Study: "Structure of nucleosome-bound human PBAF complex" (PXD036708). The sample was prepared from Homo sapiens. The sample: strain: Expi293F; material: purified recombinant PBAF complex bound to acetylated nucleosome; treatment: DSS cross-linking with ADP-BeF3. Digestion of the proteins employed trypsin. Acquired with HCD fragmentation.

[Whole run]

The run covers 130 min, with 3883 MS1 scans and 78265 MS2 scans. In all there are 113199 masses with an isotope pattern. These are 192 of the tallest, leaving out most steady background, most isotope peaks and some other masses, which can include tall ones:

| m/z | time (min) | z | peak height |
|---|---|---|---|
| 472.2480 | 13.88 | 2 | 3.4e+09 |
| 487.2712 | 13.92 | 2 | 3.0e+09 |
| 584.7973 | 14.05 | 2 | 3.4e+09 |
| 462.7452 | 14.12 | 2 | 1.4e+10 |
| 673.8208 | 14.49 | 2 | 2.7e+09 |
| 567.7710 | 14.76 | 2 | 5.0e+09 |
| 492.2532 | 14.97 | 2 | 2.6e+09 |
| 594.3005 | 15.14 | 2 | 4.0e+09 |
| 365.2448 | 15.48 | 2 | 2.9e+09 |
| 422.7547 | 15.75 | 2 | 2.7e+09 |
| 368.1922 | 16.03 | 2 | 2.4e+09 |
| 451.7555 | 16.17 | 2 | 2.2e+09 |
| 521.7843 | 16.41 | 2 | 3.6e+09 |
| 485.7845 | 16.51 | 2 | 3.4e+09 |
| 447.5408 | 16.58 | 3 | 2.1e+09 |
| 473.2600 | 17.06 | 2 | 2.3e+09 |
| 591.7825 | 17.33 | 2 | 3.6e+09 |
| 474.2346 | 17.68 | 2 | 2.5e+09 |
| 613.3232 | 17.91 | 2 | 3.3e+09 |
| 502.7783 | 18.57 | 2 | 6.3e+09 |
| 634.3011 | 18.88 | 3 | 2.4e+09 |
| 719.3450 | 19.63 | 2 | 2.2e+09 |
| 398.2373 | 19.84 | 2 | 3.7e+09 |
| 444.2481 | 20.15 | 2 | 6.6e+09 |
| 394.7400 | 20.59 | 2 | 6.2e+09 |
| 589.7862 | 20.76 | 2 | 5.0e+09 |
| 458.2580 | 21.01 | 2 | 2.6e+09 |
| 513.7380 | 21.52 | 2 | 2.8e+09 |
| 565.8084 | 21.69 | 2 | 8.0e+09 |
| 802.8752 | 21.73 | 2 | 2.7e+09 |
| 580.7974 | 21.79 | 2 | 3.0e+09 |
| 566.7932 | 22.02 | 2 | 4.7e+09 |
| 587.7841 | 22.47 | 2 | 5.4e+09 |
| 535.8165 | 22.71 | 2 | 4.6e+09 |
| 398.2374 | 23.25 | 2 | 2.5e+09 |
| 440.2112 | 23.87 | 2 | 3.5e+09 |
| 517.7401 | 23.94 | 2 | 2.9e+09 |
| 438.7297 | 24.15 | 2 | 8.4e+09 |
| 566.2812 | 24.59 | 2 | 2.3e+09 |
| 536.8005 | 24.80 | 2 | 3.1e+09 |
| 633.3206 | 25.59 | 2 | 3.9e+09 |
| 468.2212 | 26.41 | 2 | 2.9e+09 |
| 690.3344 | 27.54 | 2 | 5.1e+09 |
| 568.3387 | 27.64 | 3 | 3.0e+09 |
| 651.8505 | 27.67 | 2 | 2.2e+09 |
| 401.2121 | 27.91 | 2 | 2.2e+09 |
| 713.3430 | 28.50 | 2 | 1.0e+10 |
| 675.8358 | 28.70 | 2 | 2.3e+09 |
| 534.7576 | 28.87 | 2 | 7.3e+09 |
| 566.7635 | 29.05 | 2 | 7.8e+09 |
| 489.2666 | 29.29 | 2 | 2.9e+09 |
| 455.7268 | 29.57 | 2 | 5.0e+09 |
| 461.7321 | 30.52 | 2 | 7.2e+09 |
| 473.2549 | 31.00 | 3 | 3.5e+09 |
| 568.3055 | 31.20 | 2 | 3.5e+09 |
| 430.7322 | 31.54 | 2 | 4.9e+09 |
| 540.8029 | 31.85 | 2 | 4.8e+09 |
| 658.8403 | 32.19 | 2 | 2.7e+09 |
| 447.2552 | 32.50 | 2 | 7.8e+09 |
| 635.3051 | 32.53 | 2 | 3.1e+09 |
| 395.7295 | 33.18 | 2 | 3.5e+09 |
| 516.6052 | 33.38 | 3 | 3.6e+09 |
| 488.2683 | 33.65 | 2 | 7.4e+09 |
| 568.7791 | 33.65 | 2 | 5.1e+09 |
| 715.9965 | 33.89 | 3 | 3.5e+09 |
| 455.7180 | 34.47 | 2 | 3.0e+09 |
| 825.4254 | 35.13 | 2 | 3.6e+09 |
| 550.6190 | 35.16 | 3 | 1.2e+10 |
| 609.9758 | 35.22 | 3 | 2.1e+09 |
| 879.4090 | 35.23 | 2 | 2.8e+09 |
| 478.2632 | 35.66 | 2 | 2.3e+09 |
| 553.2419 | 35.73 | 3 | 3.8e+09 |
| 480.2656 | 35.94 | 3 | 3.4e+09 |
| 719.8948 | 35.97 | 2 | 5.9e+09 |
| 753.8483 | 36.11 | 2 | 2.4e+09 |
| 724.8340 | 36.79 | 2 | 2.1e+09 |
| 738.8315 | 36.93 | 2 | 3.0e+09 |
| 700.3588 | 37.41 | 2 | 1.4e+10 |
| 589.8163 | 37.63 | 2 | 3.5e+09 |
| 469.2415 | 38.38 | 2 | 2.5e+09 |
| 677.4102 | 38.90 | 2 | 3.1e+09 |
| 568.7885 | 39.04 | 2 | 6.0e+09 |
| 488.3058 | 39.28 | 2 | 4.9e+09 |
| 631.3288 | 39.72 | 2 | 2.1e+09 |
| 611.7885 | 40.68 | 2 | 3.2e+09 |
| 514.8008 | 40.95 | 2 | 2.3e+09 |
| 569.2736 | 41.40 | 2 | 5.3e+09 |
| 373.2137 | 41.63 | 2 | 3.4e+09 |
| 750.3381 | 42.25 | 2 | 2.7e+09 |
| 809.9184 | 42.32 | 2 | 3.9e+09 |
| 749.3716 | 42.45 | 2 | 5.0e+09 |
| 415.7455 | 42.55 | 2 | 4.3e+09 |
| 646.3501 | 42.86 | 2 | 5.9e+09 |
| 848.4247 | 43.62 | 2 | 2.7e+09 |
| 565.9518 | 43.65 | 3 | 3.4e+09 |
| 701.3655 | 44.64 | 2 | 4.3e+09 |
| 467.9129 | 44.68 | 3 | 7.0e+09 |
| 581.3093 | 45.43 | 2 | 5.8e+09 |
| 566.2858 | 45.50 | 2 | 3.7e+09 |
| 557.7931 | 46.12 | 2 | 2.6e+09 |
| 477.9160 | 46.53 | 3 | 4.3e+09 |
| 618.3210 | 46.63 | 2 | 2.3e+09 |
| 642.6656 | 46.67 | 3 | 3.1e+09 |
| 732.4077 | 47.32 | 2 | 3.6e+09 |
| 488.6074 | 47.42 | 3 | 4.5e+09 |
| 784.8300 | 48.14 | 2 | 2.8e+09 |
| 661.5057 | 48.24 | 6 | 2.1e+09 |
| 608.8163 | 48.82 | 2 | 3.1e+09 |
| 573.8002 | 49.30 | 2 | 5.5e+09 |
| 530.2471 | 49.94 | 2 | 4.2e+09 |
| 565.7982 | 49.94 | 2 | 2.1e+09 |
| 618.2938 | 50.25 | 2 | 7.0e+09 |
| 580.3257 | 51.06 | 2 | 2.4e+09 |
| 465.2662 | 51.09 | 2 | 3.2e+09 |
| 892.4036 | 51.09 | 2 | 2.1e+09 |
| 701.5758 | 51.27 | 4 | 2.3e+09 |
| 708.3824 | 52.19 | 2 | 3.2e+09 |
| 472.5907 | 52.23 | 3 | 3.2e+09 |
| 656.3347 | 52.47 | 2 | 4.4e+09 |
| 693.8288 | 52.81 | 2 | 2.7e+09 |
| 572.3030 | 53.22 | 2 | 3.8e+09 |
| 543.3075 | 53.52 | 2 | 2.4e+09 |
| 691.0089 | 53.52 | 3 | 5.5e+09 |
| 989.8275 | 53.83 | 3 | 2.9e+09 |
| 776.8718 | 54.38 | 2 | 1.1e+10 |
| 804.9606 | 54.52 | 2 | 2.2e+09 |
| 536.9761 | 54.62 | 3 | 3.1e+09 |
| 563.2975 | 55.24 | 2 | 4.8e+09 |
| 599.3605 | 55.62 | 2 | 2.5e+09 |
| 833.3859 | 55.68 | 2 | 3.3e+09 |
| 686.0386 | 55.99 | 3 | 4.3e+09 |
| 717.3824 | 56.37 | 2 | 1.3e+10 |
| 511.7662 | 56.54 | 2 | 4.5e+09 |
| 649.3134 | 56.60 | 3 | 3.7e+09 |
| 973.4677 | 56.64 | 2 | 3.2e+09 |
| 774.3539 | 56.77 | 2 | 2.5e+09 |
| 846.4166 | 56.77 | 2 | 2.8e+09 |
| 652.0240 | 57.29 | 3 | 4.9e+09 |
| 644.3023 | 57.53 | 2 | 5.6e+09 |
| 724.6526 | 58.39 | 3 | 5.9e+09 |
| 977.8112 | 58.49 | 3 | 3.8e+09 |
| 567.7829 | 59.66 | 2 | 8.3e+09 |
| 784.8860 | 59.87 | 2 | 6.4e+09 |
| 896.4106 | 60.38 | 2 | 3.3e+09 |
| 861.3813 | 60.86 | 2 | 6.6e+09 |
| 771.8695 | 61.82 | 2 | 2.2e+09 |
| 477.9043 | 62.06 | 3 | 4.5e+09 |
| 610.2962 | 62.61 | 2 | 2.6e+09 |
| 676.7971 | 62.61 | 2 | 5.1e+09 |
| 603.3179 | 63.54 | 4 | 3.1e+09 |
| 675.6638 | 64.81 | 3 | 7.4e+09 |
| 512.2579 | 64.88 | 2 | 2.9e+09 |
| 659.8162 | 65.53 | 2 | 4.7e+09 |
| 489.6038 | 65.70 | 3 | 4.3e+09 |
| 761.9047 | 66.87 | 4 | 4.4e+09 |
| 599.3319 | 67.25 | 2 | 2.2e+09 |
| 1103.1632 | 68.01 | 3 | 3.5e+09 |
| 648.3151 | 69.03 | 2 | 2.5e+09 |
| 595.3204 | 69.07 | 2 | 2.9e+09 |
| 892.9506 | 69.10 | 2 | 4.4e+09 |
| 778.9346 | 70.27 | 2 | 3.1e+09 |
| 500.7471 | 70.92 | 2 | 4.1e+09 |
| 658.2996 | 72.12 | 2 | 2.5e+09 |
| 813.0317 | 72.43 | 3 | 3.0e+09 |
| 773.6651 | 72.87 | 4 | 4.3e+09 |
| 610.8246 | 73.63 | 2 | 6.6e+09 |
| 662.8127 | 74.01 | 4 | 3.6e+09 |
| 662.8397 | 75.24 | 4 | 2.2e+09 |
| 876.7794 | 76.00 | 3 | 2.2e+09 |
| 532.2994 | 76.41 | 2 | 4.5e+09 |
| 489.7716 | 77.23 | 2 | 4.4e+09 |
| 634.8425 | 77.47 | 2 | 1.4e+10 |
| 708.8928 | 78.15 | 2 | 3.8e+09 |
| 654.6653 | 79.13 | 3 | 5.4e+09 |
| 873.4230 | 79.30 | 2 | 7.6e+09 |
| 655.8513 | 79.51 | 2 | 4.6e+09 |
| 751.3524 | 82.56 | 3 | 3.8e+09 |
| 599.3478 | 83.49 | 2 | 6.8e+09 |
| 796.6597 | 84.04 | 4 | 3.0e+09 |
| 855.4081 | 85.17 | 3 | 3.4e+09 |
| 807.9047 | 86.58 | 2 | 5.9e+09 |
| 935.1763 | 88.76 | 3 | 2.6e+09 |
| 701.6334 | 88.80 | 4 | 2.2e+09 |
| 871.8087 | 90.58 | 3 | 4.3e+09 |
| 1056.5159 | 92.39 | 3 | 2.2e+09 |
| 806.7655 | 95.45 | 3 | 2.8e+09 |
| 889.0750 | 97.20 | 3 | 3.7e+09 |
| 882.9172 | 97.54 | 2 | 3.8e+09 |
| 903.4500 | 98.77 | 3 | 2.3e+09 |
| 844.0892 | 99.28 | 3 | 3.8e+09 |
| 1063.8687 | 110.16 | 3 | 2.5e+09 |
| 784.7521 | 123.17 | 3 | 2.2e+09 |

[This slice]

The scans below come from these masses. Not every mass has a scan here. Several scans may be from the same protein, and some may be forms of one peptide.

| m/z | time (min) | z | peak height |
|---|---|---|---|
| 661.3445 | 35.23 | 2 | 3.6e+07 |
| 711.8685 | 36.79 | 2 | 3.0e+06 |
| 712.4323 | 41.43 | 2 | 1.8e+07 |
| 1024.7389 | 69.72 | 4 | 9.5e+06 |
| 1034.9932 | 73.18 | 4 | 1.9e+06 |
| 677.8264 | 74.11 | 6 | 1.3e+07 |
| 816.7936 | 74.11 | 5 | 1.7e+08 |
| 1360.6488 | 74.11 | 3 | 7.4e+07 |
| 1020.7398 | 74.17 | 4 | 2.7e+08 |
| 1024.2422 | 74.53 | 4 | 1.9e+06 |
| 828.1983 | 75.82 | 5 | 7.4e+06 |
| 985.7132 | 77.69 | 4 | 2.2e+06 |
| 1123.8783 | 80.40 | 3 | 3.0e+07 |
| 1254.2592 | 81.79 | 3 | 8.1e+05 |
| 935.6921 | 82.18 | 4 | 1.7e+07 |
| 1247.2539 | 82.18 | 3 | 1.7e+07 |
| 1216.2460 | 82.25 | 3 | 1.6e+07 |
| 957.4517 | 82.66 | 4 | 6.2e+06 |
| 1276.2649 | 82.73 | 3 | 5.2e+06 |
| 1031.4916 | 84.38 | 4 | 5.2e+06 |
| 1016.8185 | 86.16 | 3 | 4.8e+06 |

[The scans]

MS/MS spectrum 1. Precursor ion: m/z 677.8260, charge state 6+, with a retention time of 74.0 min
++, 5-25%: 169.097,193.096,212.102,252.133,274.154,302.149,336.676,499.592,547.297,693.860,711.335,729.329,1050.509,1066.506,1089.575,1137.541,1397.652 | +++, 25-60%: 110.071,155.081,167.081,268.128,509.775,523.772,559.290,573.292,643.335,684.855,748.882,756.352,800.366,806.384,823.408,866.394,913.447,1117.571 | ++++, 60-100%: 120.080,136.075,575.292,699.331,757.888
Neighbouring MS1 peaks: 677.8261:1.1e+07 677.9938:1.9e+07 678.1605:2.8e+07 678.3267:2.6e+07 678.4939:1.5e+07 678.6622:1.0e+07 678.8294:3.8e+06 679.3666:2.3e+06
Peak identities: 729.329 y5+, 800.366 y6+, 913.447 y7+, 1050.509 y8+, 1137.541 y9+, 1397.652 y11+, 699.331 y11++, 756.352 y12++, 866.394 y14++, 1066.506 y18++, 711.335 y18+++, 806.384 y21+++, 575.292 b5+, 336.676 b6++, 523.772 b10++, 1117.571 b11+, 559.290 b11++, 643.335 b13++, 693.860 b14++, 757.888 b15++, 823.408 b16++, 684.855 b14-H2O++, 748.882 b15-H2O++, 547.297 a5+, 1089.575 a11+, 155.081 int. PG, 169.097 int. AP, 212.102 int. NP, 252.133 int. T(-18.01)PA, 302.149 int. PGF, 110.071 immonium H, 120.080 immonium F, 136.075 immonium Y
Proposed peptide: RPSYAPPPT(-18.01)PAPATQMPSTPGFVGYNPYSHLAYNNYR
Match confidence: 0.35

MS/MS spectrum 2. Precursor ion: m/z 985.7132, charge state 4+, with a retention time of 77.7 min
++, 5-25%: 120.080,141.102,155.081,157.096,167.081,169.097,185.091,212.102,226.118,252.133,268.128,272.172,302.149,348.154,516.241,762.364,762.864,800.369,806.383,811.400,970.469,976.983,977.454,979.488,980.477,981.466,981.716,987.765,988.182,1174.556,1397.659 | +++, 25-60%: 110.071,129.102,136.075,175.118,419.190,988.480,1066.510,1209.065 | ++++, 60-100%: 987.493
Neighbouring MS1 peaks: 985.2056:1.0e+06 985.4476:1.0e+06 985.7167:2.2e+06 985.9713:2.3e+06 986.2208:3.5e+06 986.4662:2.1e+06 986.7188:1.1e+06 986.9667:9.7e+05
Peak identities: 175.118 y1+, 800.369 y6+, 1397.659 y11+, 1066.510 y18++, 1209.065 y21++, 806.383 y21+++, 1174.556 y32+++, 185.091 b2+, 348.154 b3+, 419.190 b4+, 516.241 b5+, 811.400 b8+, 979.488 b10+, 167.081 b2-H2O+, 157.096 a2+, 981.466 precursor-NH3++++, 141.102 int. AP-CO, 155.081 int. PG, 169.097 int. AP, 212.102 int. NP, 302.149 int. PGF, 110.071 immonium H, 120.080 immonium F, 136.075 immonium Y, 981.716 precursor-NH3++++ 13C
Proposed peptide: PSYAPPPTPAPATQM(+15.99)PSTPGFVGYNPYSHLAYNNYR
Match confidence: 0.90

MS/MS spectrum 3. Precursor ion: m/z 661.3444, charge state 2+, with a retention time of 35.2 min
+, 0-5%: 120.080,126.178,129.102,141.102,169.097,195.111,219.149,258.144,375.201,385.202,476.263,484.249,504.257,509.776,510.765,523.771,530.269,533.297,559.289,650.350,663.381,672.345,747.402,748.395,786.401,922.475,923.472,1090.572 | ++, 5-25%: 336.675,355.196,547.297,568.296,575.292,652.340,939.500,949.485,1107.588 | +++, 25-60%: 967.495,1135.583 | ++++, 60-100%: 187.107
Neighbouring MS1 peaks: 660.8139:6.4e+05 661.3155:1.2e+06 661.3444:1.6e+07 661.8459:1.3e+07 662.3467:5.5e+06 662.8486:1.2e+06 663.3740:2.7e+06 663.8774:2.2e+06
Peak identities: 187.107 y2+, 258.144 y3+, 355.196 y4+, 650.350 y7+, 747.402 y8+, 504.257 b4+, 575.292 b5+, 672.345 b6+, 336.675 b6++, 385.202 b7++, 967.495 b9+, 484.249 b9++, 1135.583 b11+, 568.296 b11++, 169.097 y2-H2O+, 949.485 b9-H2O+, 523.771 b10-H2O++, 559.289 b11-H2O++, 476.263 a4+, 547.297 a5+, 939.500 a9+, 1107.588 a11+, 652.340 precursor-H2O++, 195.111 int. PP
Proposed peptide: RPSYAPPPTPAPA
Match confidence: 0.99

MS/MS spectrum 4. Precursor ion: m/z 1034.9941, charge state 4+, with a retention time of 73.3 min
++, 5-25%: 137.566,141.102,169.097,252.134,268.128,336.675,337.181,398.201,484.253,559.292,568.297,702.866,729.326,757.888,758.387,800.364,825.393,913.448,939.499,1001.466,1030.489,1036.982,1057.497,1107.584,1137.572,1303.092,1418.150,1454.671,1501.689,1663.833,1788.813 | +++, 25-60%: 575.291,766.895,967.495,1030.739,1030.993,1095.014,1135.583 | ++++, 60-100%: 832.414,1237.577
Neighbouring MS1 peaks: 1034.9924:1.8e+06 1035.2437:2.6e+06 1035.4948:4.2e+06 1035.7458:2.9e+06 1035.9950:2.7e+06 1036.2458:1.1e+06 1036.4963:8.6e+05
Peak identities: 729.326 y5+, 800.364 y6+, 913.448 y7+, 1454.671 y11+, 1788.813 y14+, 1095.014 y18++, 1237.577 y21++, 825.393 y21+++, 1303.092 y22++, 1501.689 y26++, 1001.466 y26+++, 1057.497 y28+++, 575.291 b5+, 336.675 b6++, 967.495 b9+, 484.253 b9++, 1135.583 b11+, 568.297 b11++, 702.866 b14++, 766.895 b15++, 1663.833 b16+, 832.414 b16++, 559.292 b11-H2O++, 757.888 b15-H2O++, 758.387 b15-NH3++, 939.499 a9+, 1107.584 a11+, 1030.489 precursor-H2O++++, 1030.739 precursor-NH3++++, 141.102 int. AP-CO, 169.097 int. AP, 398.201 int. PATQ, 1030.993 precursor-NH3++++ 13C
Proposed peptide: RPSYAPPPTPAPATQMPSTPGFVGYNPYSH(+57.02)LAYNNYR
Match confidence: 0.35

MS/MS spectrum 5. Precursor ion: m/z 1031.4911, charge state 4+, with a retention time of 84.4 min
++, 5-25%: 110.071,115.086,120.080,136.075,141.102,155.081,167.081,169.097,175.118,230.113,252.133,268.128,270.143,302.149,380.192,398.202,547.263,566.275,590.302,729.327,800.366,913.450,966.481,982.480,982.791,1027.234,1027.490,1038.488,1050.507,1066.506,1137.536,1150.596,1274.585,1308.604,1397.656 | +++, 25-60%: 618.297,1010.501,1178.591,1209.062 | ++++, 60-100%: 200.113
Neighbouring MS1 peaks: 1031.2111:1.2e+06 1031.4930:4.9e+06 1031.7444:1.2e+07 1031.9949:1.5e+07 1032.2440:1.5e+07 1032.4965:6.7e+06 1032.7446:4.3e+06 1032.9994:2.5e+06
Peak identities: 175.118 y1+, 729.327 y5+, 800.366 y6+, 913.450 y7+, 1050.507 y8+, 1137.536 y9+, 1397.656 y11+, 1066.506 y18++, 1209.062 y21++, 1274.585 y22++, 1038.488 y28+++, 1308.604 y36+++, 200.113 b1+, 547.263 b4+, 618.297 b5+, 1010.501 b9+, 1178.591 b11+, 590.302 a5+, 1150.596 a11+, 1027.234 precursor-NH3++++, 141.102 int. AP-CO, 155.081 int. PG, 169.097 int. AP, 230.113 int. TQ, 252.133 int. TPA-H2O, 270.143 int. TPA, 302.149 int. PGF, 398.202 int. PATQ, 110.071 immonium H, 120.080 immonium F, 136.075 immonium Y, 1027.490 precursor-NH3++++ 13C
Proposed peptide: (+43.01)-RPSYAPPPTPAPATQMPSTPGFVGYNPYSHLAYNNYR
Match confidence: 0.40

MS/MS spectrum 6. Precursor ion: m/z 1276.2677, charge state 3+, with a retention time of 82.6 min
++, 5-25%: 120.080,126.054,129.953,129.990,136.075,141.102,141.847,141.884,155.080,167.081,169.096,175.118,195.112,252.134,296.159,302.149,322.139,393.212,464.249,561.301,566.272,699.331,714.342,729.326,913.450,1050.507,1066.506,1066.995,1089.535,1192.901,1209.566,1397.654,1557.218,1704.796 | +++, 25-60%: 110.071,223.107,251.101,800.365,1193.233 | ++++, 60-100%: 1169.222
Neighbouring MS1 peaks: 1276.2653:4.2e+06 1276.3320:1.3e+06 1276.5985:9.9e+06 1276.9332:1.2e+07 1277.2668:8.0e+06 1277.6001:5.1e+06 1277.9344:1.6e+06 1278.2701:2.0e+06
Against scan 2, the neutral mass is about 113.04 Da lighter. The peaks in common include that scan's y1+, y6+, y11+ and y18++.
Peak identities: 175.118 y1+, 566.272 y4+, 729.326 y5+, 800.365 y6+, 913.450 y7+, 1397.654 y11+, 699.331 y11++, 1066.506 y18++, 1557.218 y28++, 1704.796 y31++, 1169.222 y32+++, 1192.901 y33+++, 251.101 b2+, 322.139 b3+, 714.342 b7+, 223.107 a2+, 141.102 int. AP-CO, 155.080 int. PG, 169.096 int. AP, 195.112 int. PP, 296.159 int. PPT, 302.149 int. PGF, 393.212 int. PPPT, 464.249 int. PPTPA, 561.301 int. PPPTPA, 110.071 immonium H, 120.080 immonium F, 136.075 immonium Y, 1193.233 y33+++ 13C
Proposed peptide: SYAPPPTPAPATQMPSTPGFVGYNPYSHLAYNNYR
Match confidence: 0.90

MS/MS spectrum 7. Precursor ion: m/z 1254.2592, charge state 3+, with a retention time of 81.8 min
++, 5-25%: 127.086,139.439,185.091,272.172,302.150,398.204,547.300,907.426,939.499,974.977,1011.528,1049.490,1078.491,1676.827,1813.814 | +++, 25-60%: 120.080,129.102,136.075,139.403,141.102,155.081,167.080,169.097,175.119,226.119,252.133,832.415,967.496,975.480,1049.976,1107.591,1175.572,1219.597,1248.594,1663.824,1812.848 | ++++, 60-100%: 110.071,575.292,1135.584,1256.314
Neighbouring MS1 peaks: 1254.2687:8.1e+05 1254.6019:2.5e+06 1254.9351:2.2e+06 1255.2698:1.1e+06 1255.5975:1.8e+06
Against scan 3, the neutral mass is about 2439.08 Da heavier. The peaks in common include that scan's b5+, b9+ and b11+.
Peak identities: 1078.491 y9+, 1049.490 y19++, 575.292 b5+, 967.496 b9+, 1135.584 b11+, 1663.824 b16+, 832.415 b16++, 974.977 b19++, 547.300 a5+, 939.499 a9+, 1107.591 a11+, 1248.594 precursor-NH3+++, 127.086 int. PG-CO, 141.102 int. AP-CO, 155.081 int. PG, 167.080 int. PS-H2O, 169.097 int. AP, 185.091 int. PS, 302.150 int. PGF, 398.204 int. PATQ, 110.071 immonium H, 120.080 immonium F, 136.075 immonium Y, 975.480 b19++ 13C
Proposed peptide: RPSYAPPPTPAPATQMPSTPGFVGYNPYSHLAYNN
Match confidence: 0.60

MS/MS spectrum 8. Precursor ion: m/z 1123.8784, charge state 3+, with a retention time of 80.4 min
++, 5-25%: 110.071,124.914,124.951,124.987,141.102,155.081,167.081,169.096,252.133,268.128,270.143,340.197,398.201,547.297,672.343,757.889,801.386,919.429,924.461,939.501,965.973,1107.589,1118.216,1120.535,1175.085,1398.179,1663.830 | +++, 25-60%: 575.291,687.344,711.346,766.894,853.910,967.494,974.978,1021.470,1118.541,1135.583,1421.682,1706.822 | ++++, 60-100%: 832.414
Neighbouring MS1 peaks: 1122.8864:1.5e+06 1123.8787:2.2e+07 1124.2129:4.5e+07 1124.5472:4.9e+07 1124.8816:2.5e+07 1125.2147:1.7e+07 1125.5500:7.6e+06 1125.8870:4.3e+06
Compared with scan 3, this peptide measures about 2047.94 Da heavier. The peaks in common include that scan's b5+, b6+, b9+ and b11+.
Peak identities: 340.197 y3+, 687.344 y6+, 801.386 y7+, 1021.470 y9+, 1120.535 y10+, 1421.682 y13+, 711.346 y13++, 1706.822 y16+, 853.910 y16++, 919.429 y17++, 1398.179 y27++, 575.291 b5+, 672.343 b6+, 967.494 b9+, 1135.583 b11+, 766.894 b15++, 1663.830 b16+, 832.414 b16++, 924.461 b18++, 974.978 b19++, 1175.085 b23++, 757.889 b15-H2O++, 965.973 b19-H2O++, 547.297 a5+, 939.501 a9+, 1107.589 a11+, 141.102 int. AP-CO, 155.081 int. PG, 169.096 int. AP, 252.133 int. TPA-H2O, 270.143 int. TPA, 398.201 int. PATQ, 110.071 immonium H
Proposed peptide: RPSYAPPPTPAPATQMPSTPGFVGYNPYSHLA
Match confidence: 0.90

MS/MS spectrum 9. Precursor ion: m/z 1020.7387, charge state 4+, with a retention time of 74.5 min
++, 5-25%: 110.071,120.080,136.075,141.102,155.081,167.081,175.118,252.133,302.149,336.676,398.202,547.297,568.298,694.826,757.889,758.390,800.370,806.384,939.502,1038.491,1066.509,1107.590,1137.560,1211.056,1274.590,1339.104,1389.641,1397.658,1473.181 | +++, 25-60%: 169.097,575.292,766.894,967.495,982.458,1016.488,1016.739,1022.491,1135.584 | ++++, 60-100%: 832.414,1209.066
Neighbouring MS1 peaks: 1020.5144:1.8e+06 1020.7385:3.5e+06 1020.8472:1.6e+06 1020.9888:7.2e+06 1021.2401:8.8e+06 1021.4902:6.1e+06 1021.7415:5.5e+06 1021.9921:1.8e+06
Compared with scan 6, the neutral mass is about 253.14 Da heavier. Shared peaks include scan 6's y1+, y6+, y11+ and y18++. Moved by the same mass: scan 6's b3+ to 575.292 (b5+ here), b7+ to 967.495 (b9+ here).
Peak identities: 175.118 y1+, 800.370 y6+, 1397.658 y11+, 1066.509 y18++, 1209.066 y21++, 806.384 y21+++, 1274.590 y22++, 1473.181 y26++, 982.458 y26+++, 1038.491 y28+++, 575.292 b5+, 336.676 b6++, 967.495 b9+, 1135.584 b11+, 568.298 b11++, 766.894 b15++, 832.414 b16++, 757.889 b15-H2O++, 758.390 b15-NH3++, 547.297 a5+, 939.502 a9+, 1107.590 a11+, 1016.488 precursor-NH3++++, 141.102 int. AP-CO, 155.081 int. PG, 169.097 int. AP, 302.149 int. PGF, 398.202 int. PATQ, 110.071 immonium H, 120.080 immonium F, 136.075 immonium Y, 1016.739 precursor-NH3++++ 13C
Proposed peptide: RPSYAPPPTPAPATQMPSTPGFVGYNPYSHLAYNNYR
Match confidence: 0.90

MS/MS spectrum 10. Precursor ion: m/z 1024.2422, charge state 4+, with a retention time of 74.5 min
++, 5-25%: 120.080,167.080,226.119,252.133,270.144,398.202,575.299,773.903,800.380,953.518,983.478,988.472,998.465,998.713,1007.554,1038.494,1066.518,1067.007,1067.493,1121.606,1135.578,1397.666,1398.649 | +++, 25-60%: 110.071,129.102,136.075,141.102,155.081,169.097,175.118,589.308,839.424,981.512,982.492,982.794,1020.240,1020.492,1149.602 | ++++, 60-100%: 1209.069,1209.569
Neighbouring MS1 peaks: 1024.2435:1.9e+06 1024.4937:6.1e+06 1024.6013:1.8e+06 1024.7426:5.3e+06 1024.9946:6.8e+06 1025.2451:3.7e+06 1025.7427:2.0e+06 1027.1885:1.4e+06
Peak identities: 175.118 y1+, 1397.666 y11+, 1209.069 y21++, 1038.494 y28+++, 589.308 b5+, 981.512 b9+, 1149.602 b11+, 575.299 b11++, 773.903 b15++, 839.424 b16++, 953.518 a9+, 1121.606 a11+, 141.102 int. AP-CO, 155.081 int. PG, 169.097 int. AP, 252.133 int. TPA-H2O, 270.144 int. TPA, 398.202 int. PATQ, 110.071 immonium H, 120.080 immonium F, 136.075 immonium Y, 1209.569 y21++ 13C
Proposed peptide: R(+14.02)PSYAPPPTPAPATQMPSTPGFVGYNPYSHLAYNNYR
Match confidence: 0.35

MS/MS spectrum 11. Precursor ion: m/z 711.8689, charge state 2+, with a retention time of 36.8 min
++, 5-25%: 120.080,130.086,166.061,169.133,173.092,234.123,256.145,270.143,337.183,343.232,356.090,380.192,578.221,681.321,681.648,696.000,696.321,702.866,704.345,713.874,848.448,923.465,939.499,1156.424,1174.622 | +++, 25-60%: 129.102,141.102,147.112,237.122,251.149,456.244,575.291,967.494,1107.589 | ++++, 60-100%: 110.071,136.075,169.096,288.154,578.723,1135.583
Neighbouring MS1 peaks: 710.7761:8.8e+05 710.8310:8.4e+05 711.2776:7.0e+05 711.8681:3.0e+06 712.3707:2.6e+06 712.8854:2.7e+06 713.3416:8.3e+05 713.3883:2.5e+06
Compared with scan 3, this peptide measures about 101.05 Da heavier. Recurring here: scan 3's b5+, b9+ and b11+. Shifted by that mass: scan 3's y2+ to 288.154 (y3+ here), y4+ to 456.244 (y5+ here), y8+ to 848.448 (y9+ here).
Peak identities: 288.154 y3+, 456.244 y5+, 848.448 y9+, 575.291 b5+, 967.494 b9+, 1135.583 b11+, 173.092 y2-H2O+, 270.143 y3-H2O+, 939.499 a9+, 1107.589 a11+, 702.866 precursor-H2O++, 337.183 int. PAPA, 136.075 immonium Y
Proposed peptide: RPSYAPPPTPAPAT
Match confidence: 0.60

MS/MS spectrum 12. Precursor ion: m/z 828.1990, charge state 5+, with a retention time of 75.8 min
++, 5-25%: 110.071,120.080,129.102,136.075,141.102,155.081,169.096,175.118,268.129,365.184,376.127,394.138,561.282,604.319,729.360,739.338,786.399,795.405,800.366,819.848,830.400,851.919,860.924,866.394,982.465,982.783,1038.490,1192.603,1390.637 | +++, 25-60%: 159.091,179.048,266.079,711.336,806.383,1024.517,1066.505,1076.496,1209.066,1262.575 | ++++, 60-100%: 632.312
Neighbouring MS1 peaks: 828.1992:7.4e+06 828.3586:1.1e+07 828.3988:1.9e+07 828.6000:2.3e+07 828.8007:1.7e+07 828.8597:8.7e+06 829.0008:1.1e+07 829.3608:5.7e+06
Peak identities: 175.118 y1+, 800.366 y6+, 866.394 y14++, 1066.505 y18++, 711.336 y18+++, 1209.066 y21++, 806.383 y21+++, 982.465 y26+++, 1038.490 y28+++, 561.282 b4+, 632.312 b5+, 729.360 b6+, 365.184 b6++, 1024.517 b9+, 1192.603 b11+, 795.405 b15++, 860.924 b16++, 786.399 b15-H2O++, 851.919 b16-H2O++, 604.319 a5+, 141.102 int. AP-CO, 155.081 int. PG, 169.096 int. AP, 110.071 immonium H, 120.080 immonium F, 136.075 immonium Y
Proposed peptide: (+57.02)-RPSYAPPPTPAPATQMPSTPGFVGYNPYSHLAYNNYR
Match confidence: 0.30

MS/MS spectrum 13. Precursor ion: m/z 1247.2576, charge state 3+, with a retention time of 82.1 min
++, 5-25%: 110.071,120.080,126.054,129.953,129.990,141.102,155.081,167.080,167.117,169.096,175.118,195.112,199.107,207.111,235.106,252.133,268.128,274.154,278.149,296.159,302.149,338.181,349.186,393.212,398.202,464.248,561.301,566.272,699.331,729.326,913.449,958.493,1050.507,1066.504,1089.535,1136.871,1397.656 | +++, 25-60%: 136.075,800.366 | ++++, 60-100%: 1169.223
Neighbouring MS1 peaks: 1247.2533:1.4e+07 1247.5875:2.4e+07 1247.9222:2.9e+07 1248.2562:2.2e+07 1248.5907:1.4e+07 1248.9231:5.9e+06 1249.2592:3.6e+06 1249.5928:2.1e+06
Relative to scan 6, the neutral mass is about 87.03 Da lighter. Recurring here: scan 6's y4+, y5+, y6+, y7+, y11+, y11++, y18++ and y32+++. Moved by the same mass: that scan's b3+ to 235.106 (b2+ here).
Peak identities: 175.118 y1+, 338.181 y2+, 566.272 y4+, 729.326 y5+, 800.366 y6+, 913.449 y7+, 1050.507 y8+, 1397.656 y11+, 699.331 y11++, 1066.504 y18++, 1136.871 y31+++, 1169.223 y32+++, 235.106 b2+, 207.111 a2+, 278.149 int. PPT-H2O, 296.159 int. PPT, 302.149 int. PGF, 393.212 int. PPPT, 398.202 int. PATQ, 464.248 int. PPTPA, 561.301 int. PPPTPA, 110.071 immonium H, 120.080 immonium F, 136.075 immonium Y
Proposed peptide: YAPPPTPAPATQMPSTPGFVGYNPYSHLAYNNYR
Match confidence: 0.90

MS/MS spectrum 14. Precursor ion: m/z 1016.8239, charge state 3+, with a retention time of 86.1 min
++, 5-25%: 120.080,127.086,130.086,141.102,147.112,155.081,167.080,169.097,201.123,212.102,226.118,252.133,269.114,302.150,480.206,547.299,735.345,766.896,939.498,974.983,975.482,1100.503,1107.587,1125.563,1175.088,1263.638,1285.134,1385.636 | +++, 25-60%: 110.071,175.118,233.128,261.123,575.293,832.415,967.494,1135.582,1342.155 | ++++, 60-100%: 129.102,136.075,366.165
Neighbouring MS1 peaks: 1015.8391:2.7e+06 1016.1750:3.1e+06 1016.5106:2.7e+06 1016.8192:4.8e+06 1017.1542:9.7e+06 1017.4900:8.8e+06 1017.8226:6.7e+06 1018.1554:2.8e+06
Relative to scan 8, this peptide measures about 321.16 Da lighter. Shared peaks include scan 8's b5+, b9+, b11+, b15++, b16++, b19++ and b23++. Shifted by that mass: scan 8's y13+ to 1100.503 (y10+ here), y16+ to 1385.636 (y13+ here).
Peak identities: 269.114 y2+, 366.165 y3+, 480.206 y4+, 1100.503 y10+, 1385.636 y13+, 575.293 b5+, 967.494 b9+, 1135.582 b11+, 766.896 b15++, 832.415 b16++, 974.983 b19++, 1125.563 b22++, 1175.088 b23++, 1285.134 b25++, 1342.155 b26++, 547.299 a5+, 939.498 a9+, 1107.587 a11+, 127.086 int. PG-CO, 141.102 int. AP-CO, 155.081 int. PG, 169.097 int. AP, 212.102 int. NP, 233.128 int. PY-CO, 261.123 int. PY, 302.150 int. PGF, 120.080 immonium F, 136.075 immonium Y, 975.482 b19++ 13C
Proposed peptide: RPSYAPPPTPAPATQMPSTPGFVGYNPYS
Match confidence: 0.90

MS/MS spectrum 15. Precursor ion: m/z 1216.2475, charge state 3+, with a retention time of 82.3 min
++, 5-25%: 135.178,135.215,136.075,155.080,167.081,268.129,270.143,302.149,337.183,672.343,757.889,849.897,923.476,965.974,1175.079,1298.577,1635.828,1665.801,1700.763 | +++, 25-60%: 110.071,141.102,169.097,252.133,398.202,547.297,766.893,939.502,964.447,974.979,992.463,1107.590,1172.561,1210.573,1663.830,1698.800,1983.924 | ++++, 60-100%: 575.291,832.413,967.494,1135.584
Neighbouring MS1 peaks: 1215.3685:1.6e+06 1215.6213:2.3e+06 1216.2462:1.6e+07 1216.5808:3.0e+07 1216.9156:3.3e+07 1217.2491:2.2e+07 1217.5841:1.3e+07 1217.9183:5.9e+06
Compared with scan 8, the neutral mass is about 277.11 Da heavier. The peaks in common include that scan's b6+, b9+, b11+, b15++, b16+, b16++, b19++ and b23++. Moved by the same mass, divided by the ion's charge: scan 8's y6+ to 964.447 (y8+ here), y9+ to 1298.577 (y11+ here), y13+ to 1698.800 (y15+ here), y13++ to 849.897 (y15++ here), y16+ to 1983.924 (y18+ here).
Peak identities: 964.447 y8+, 1298.577 y11+, 1698.800 y15+, 849.897 y15++, 1983.924 y18+, 992.463 y18++, 575.291 b5+, 672.343 b6+, 967.494 b9+, 1135.584 b11+, 766.893 b15++, 1663.830 b16+, 832.413 b16++, 974.979 b19++, 1175.079 b23++, 757.889 b15-H2O++, 965.974 b19-H2O++, 547.297 a5+, 939.502 a9+, 1107.590 a11+, 1635.828 a16+, 1210.573 precursor-NH3+++, 141.102 int. AP-CO, 155.080 int. PG, 169.097 int. AP, 252.133 int. TPA-H2O, 270.143 int. TPA, 302.149 int. PGF, 398.202 int. PATQ, 110.071 immonium H, 136.075 immonium Y
Proposed peptide: RPSYAPPPTPAPATQMPSTPGFVGYNPYSHLAYN
Match confidence: 0.90

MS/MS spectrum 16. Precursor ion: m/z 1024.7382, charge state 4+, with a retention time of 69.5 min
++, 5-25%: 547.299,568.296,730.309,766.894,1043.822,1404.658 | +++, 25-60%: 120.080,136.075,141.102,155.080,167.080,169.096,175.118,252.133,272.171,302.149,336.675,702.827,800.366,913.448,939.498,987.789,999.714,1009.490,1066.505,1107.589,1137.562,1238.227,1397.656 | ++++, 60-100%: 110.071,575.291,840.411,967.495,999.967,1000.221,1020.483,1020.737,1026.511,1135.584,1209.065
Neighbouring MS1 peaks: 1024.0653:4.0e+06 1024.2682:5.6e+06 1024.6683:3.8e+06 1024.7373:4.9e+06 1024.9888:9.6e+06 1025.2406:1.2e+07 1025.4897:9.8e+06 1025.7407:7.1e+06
Against scan 9, this peptide measures about 16.00 Da heavier. Recurring here: scan 9's b11+, b11++, b15++, y1+, y6+, y11+, y18++ and y21++. Moved by the same mass, divided by the ion's charge: scan 9's b16++ to 840.411, y26+++ to 987.789, y28+++ to 1043.822.
Peak identities: 175.118 y1+, 800.366 y6+, 913.448 y7+, 1397.656 y11+, 1066.505 y18++, 1209.065 y21++, 987.789 y26+++, 1043.822 y28+++, 575.291 b5+, 336.675 b6++, 967.495 b9+, 1135.584 b11+, 568.296 b11++, 766.894 b15++, 840.411 b16++, 547.299 a5+, 939.498 a9+, 1107.589 a11+, 1020.483 precursor-NH3++++, 141.102 int. AP-CO, 155.080 int. PG, 169.096 int. AP, 302.149 int. PGF, 110.071 immonium H, 120.080 immonium F, 136.075 immonium Y, 1020.737 precursor-NH3++++ 13C
Proposed peptide: RPSYAPPPTPAPATQM(+15.99)PSTPGFVGYNPYSHLAYNNYR
Match confidence: 0.90

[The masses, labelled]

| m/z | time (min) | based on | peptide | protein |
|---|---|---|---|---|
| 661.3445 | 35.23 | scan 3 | RPSYAPPPTPAPA | SMARCE1 |
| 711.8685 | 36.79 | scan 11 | RPSYAPPPTPAPAT (uncertain) | SMARCE1, if the peptide is right |
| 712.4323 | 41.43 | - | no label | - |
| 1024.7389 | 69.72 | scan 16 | RPSYAPPPTPAPATQM(+15.99)PSTPGFVGYNPYSHLAYNNYR | SMARCE1 |
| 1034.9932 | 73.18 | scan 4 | RPSYAPPPTPAPATQMPSTPGFVGYNPYSH(+57.02)LAYNNYR (only a guess) | SMARCE1, if the peptide is right |
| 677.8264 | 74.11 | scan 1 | RPSYAPPPT(-18.01)PAPATQMPSTPGFVGYNPYSHLAYNNYR (only a guess) | SMARCE1, if the peptide is right |
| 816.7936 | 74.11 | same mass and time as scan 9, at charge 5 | RPSYAPPPTPAPATQMPSTPGFVGYNPYSHLAYNNYR | SMARCE1 |
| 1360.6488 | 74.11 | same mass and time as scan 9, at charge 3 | RPSYAPPPTPAPATQMPSTPGFVGYNPYSHLAYNNYR | SMARCE1 |
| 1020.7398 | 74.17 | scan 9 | RPSYAPPPTPAPATQMPSTPGFVGYNPYSHLAYNNYR | SMARCE1 |
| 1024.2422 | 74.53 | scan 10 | R(+14.02)PSYAPPPTPAPATQMPSTPGFVGYNPYSHLAYNNYR (only a guess) | SMARCE1, if the peptide is right |
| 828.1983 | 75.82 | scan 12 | (+57.02)-RPSYAPPPTPAPATQMPSTPGFVGYNPYSHLAYNNYR (only a guess) | SMARCE1, if the peptide is right |
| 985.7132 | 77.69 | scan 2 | PSYAPPPTPAPATQM(+15.99)PSTPGFVGYNPYSHLAYNNYR | SMARCE1 |
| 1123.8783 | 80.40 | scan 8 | RPSYAPPPTPAPATQMPSTPGFVGYNPYSHLA | SMARCE1 |
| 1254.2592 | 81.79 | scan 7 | RPSYAPPPTPAPATQMPSTPGFVGYNPYSHLAYNN (uncertain) | SMARCE1, if the peptide is right |
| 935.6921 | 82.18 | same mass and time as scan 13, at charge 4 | YAPPPTPAPATQMPSTPGFVGYNPYSHLAYNNYR | SMARCE1 |
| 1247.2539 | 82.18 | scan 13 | YAPPPTPAPATQMPSTPGFVGYNPYSHLAYNNYR | SMARCE1 |
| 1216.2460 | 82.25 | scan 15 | RPSYAPPPTPAPATQMPSTPGFVGYNPYSHLAYN | SMARCE1 |
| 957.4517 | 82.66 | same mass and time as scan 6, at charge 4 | SYAPPPTPAPATQMPSTPGFVGYNPYSHLAYNNYR | SMARCE1 |
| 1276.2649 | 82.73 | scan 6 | SYAPPPTPAPATQMPSTPGFVGYNPYSHLAYNNYR | SMARCE1 |
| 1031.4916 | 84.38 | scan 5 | (+43.01)-RPSYAPPPTPAPATQMPSTPGFVGYNPYSHLAYNNYR (only a guess) | SMARCE1, if the peptide is right |
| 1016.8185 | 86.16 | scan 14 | RPSYAPPPTPAPATQMPSTPGFVGYNPYS | SMARCE1 |

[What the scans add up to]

- Scans 2, 3, 6, 8, 9, 13, 14, 15 and 16: 8 peptides of SWI/SNF-related matrix-associated actin-dependent regulator of chromatin subfamily E member 1 (SMARCE1, Q969G3). These scans cover residues 4-40 of its 411 residues. Scans 1, 4, 5, 7, 10, 11 and 12 may belong here too.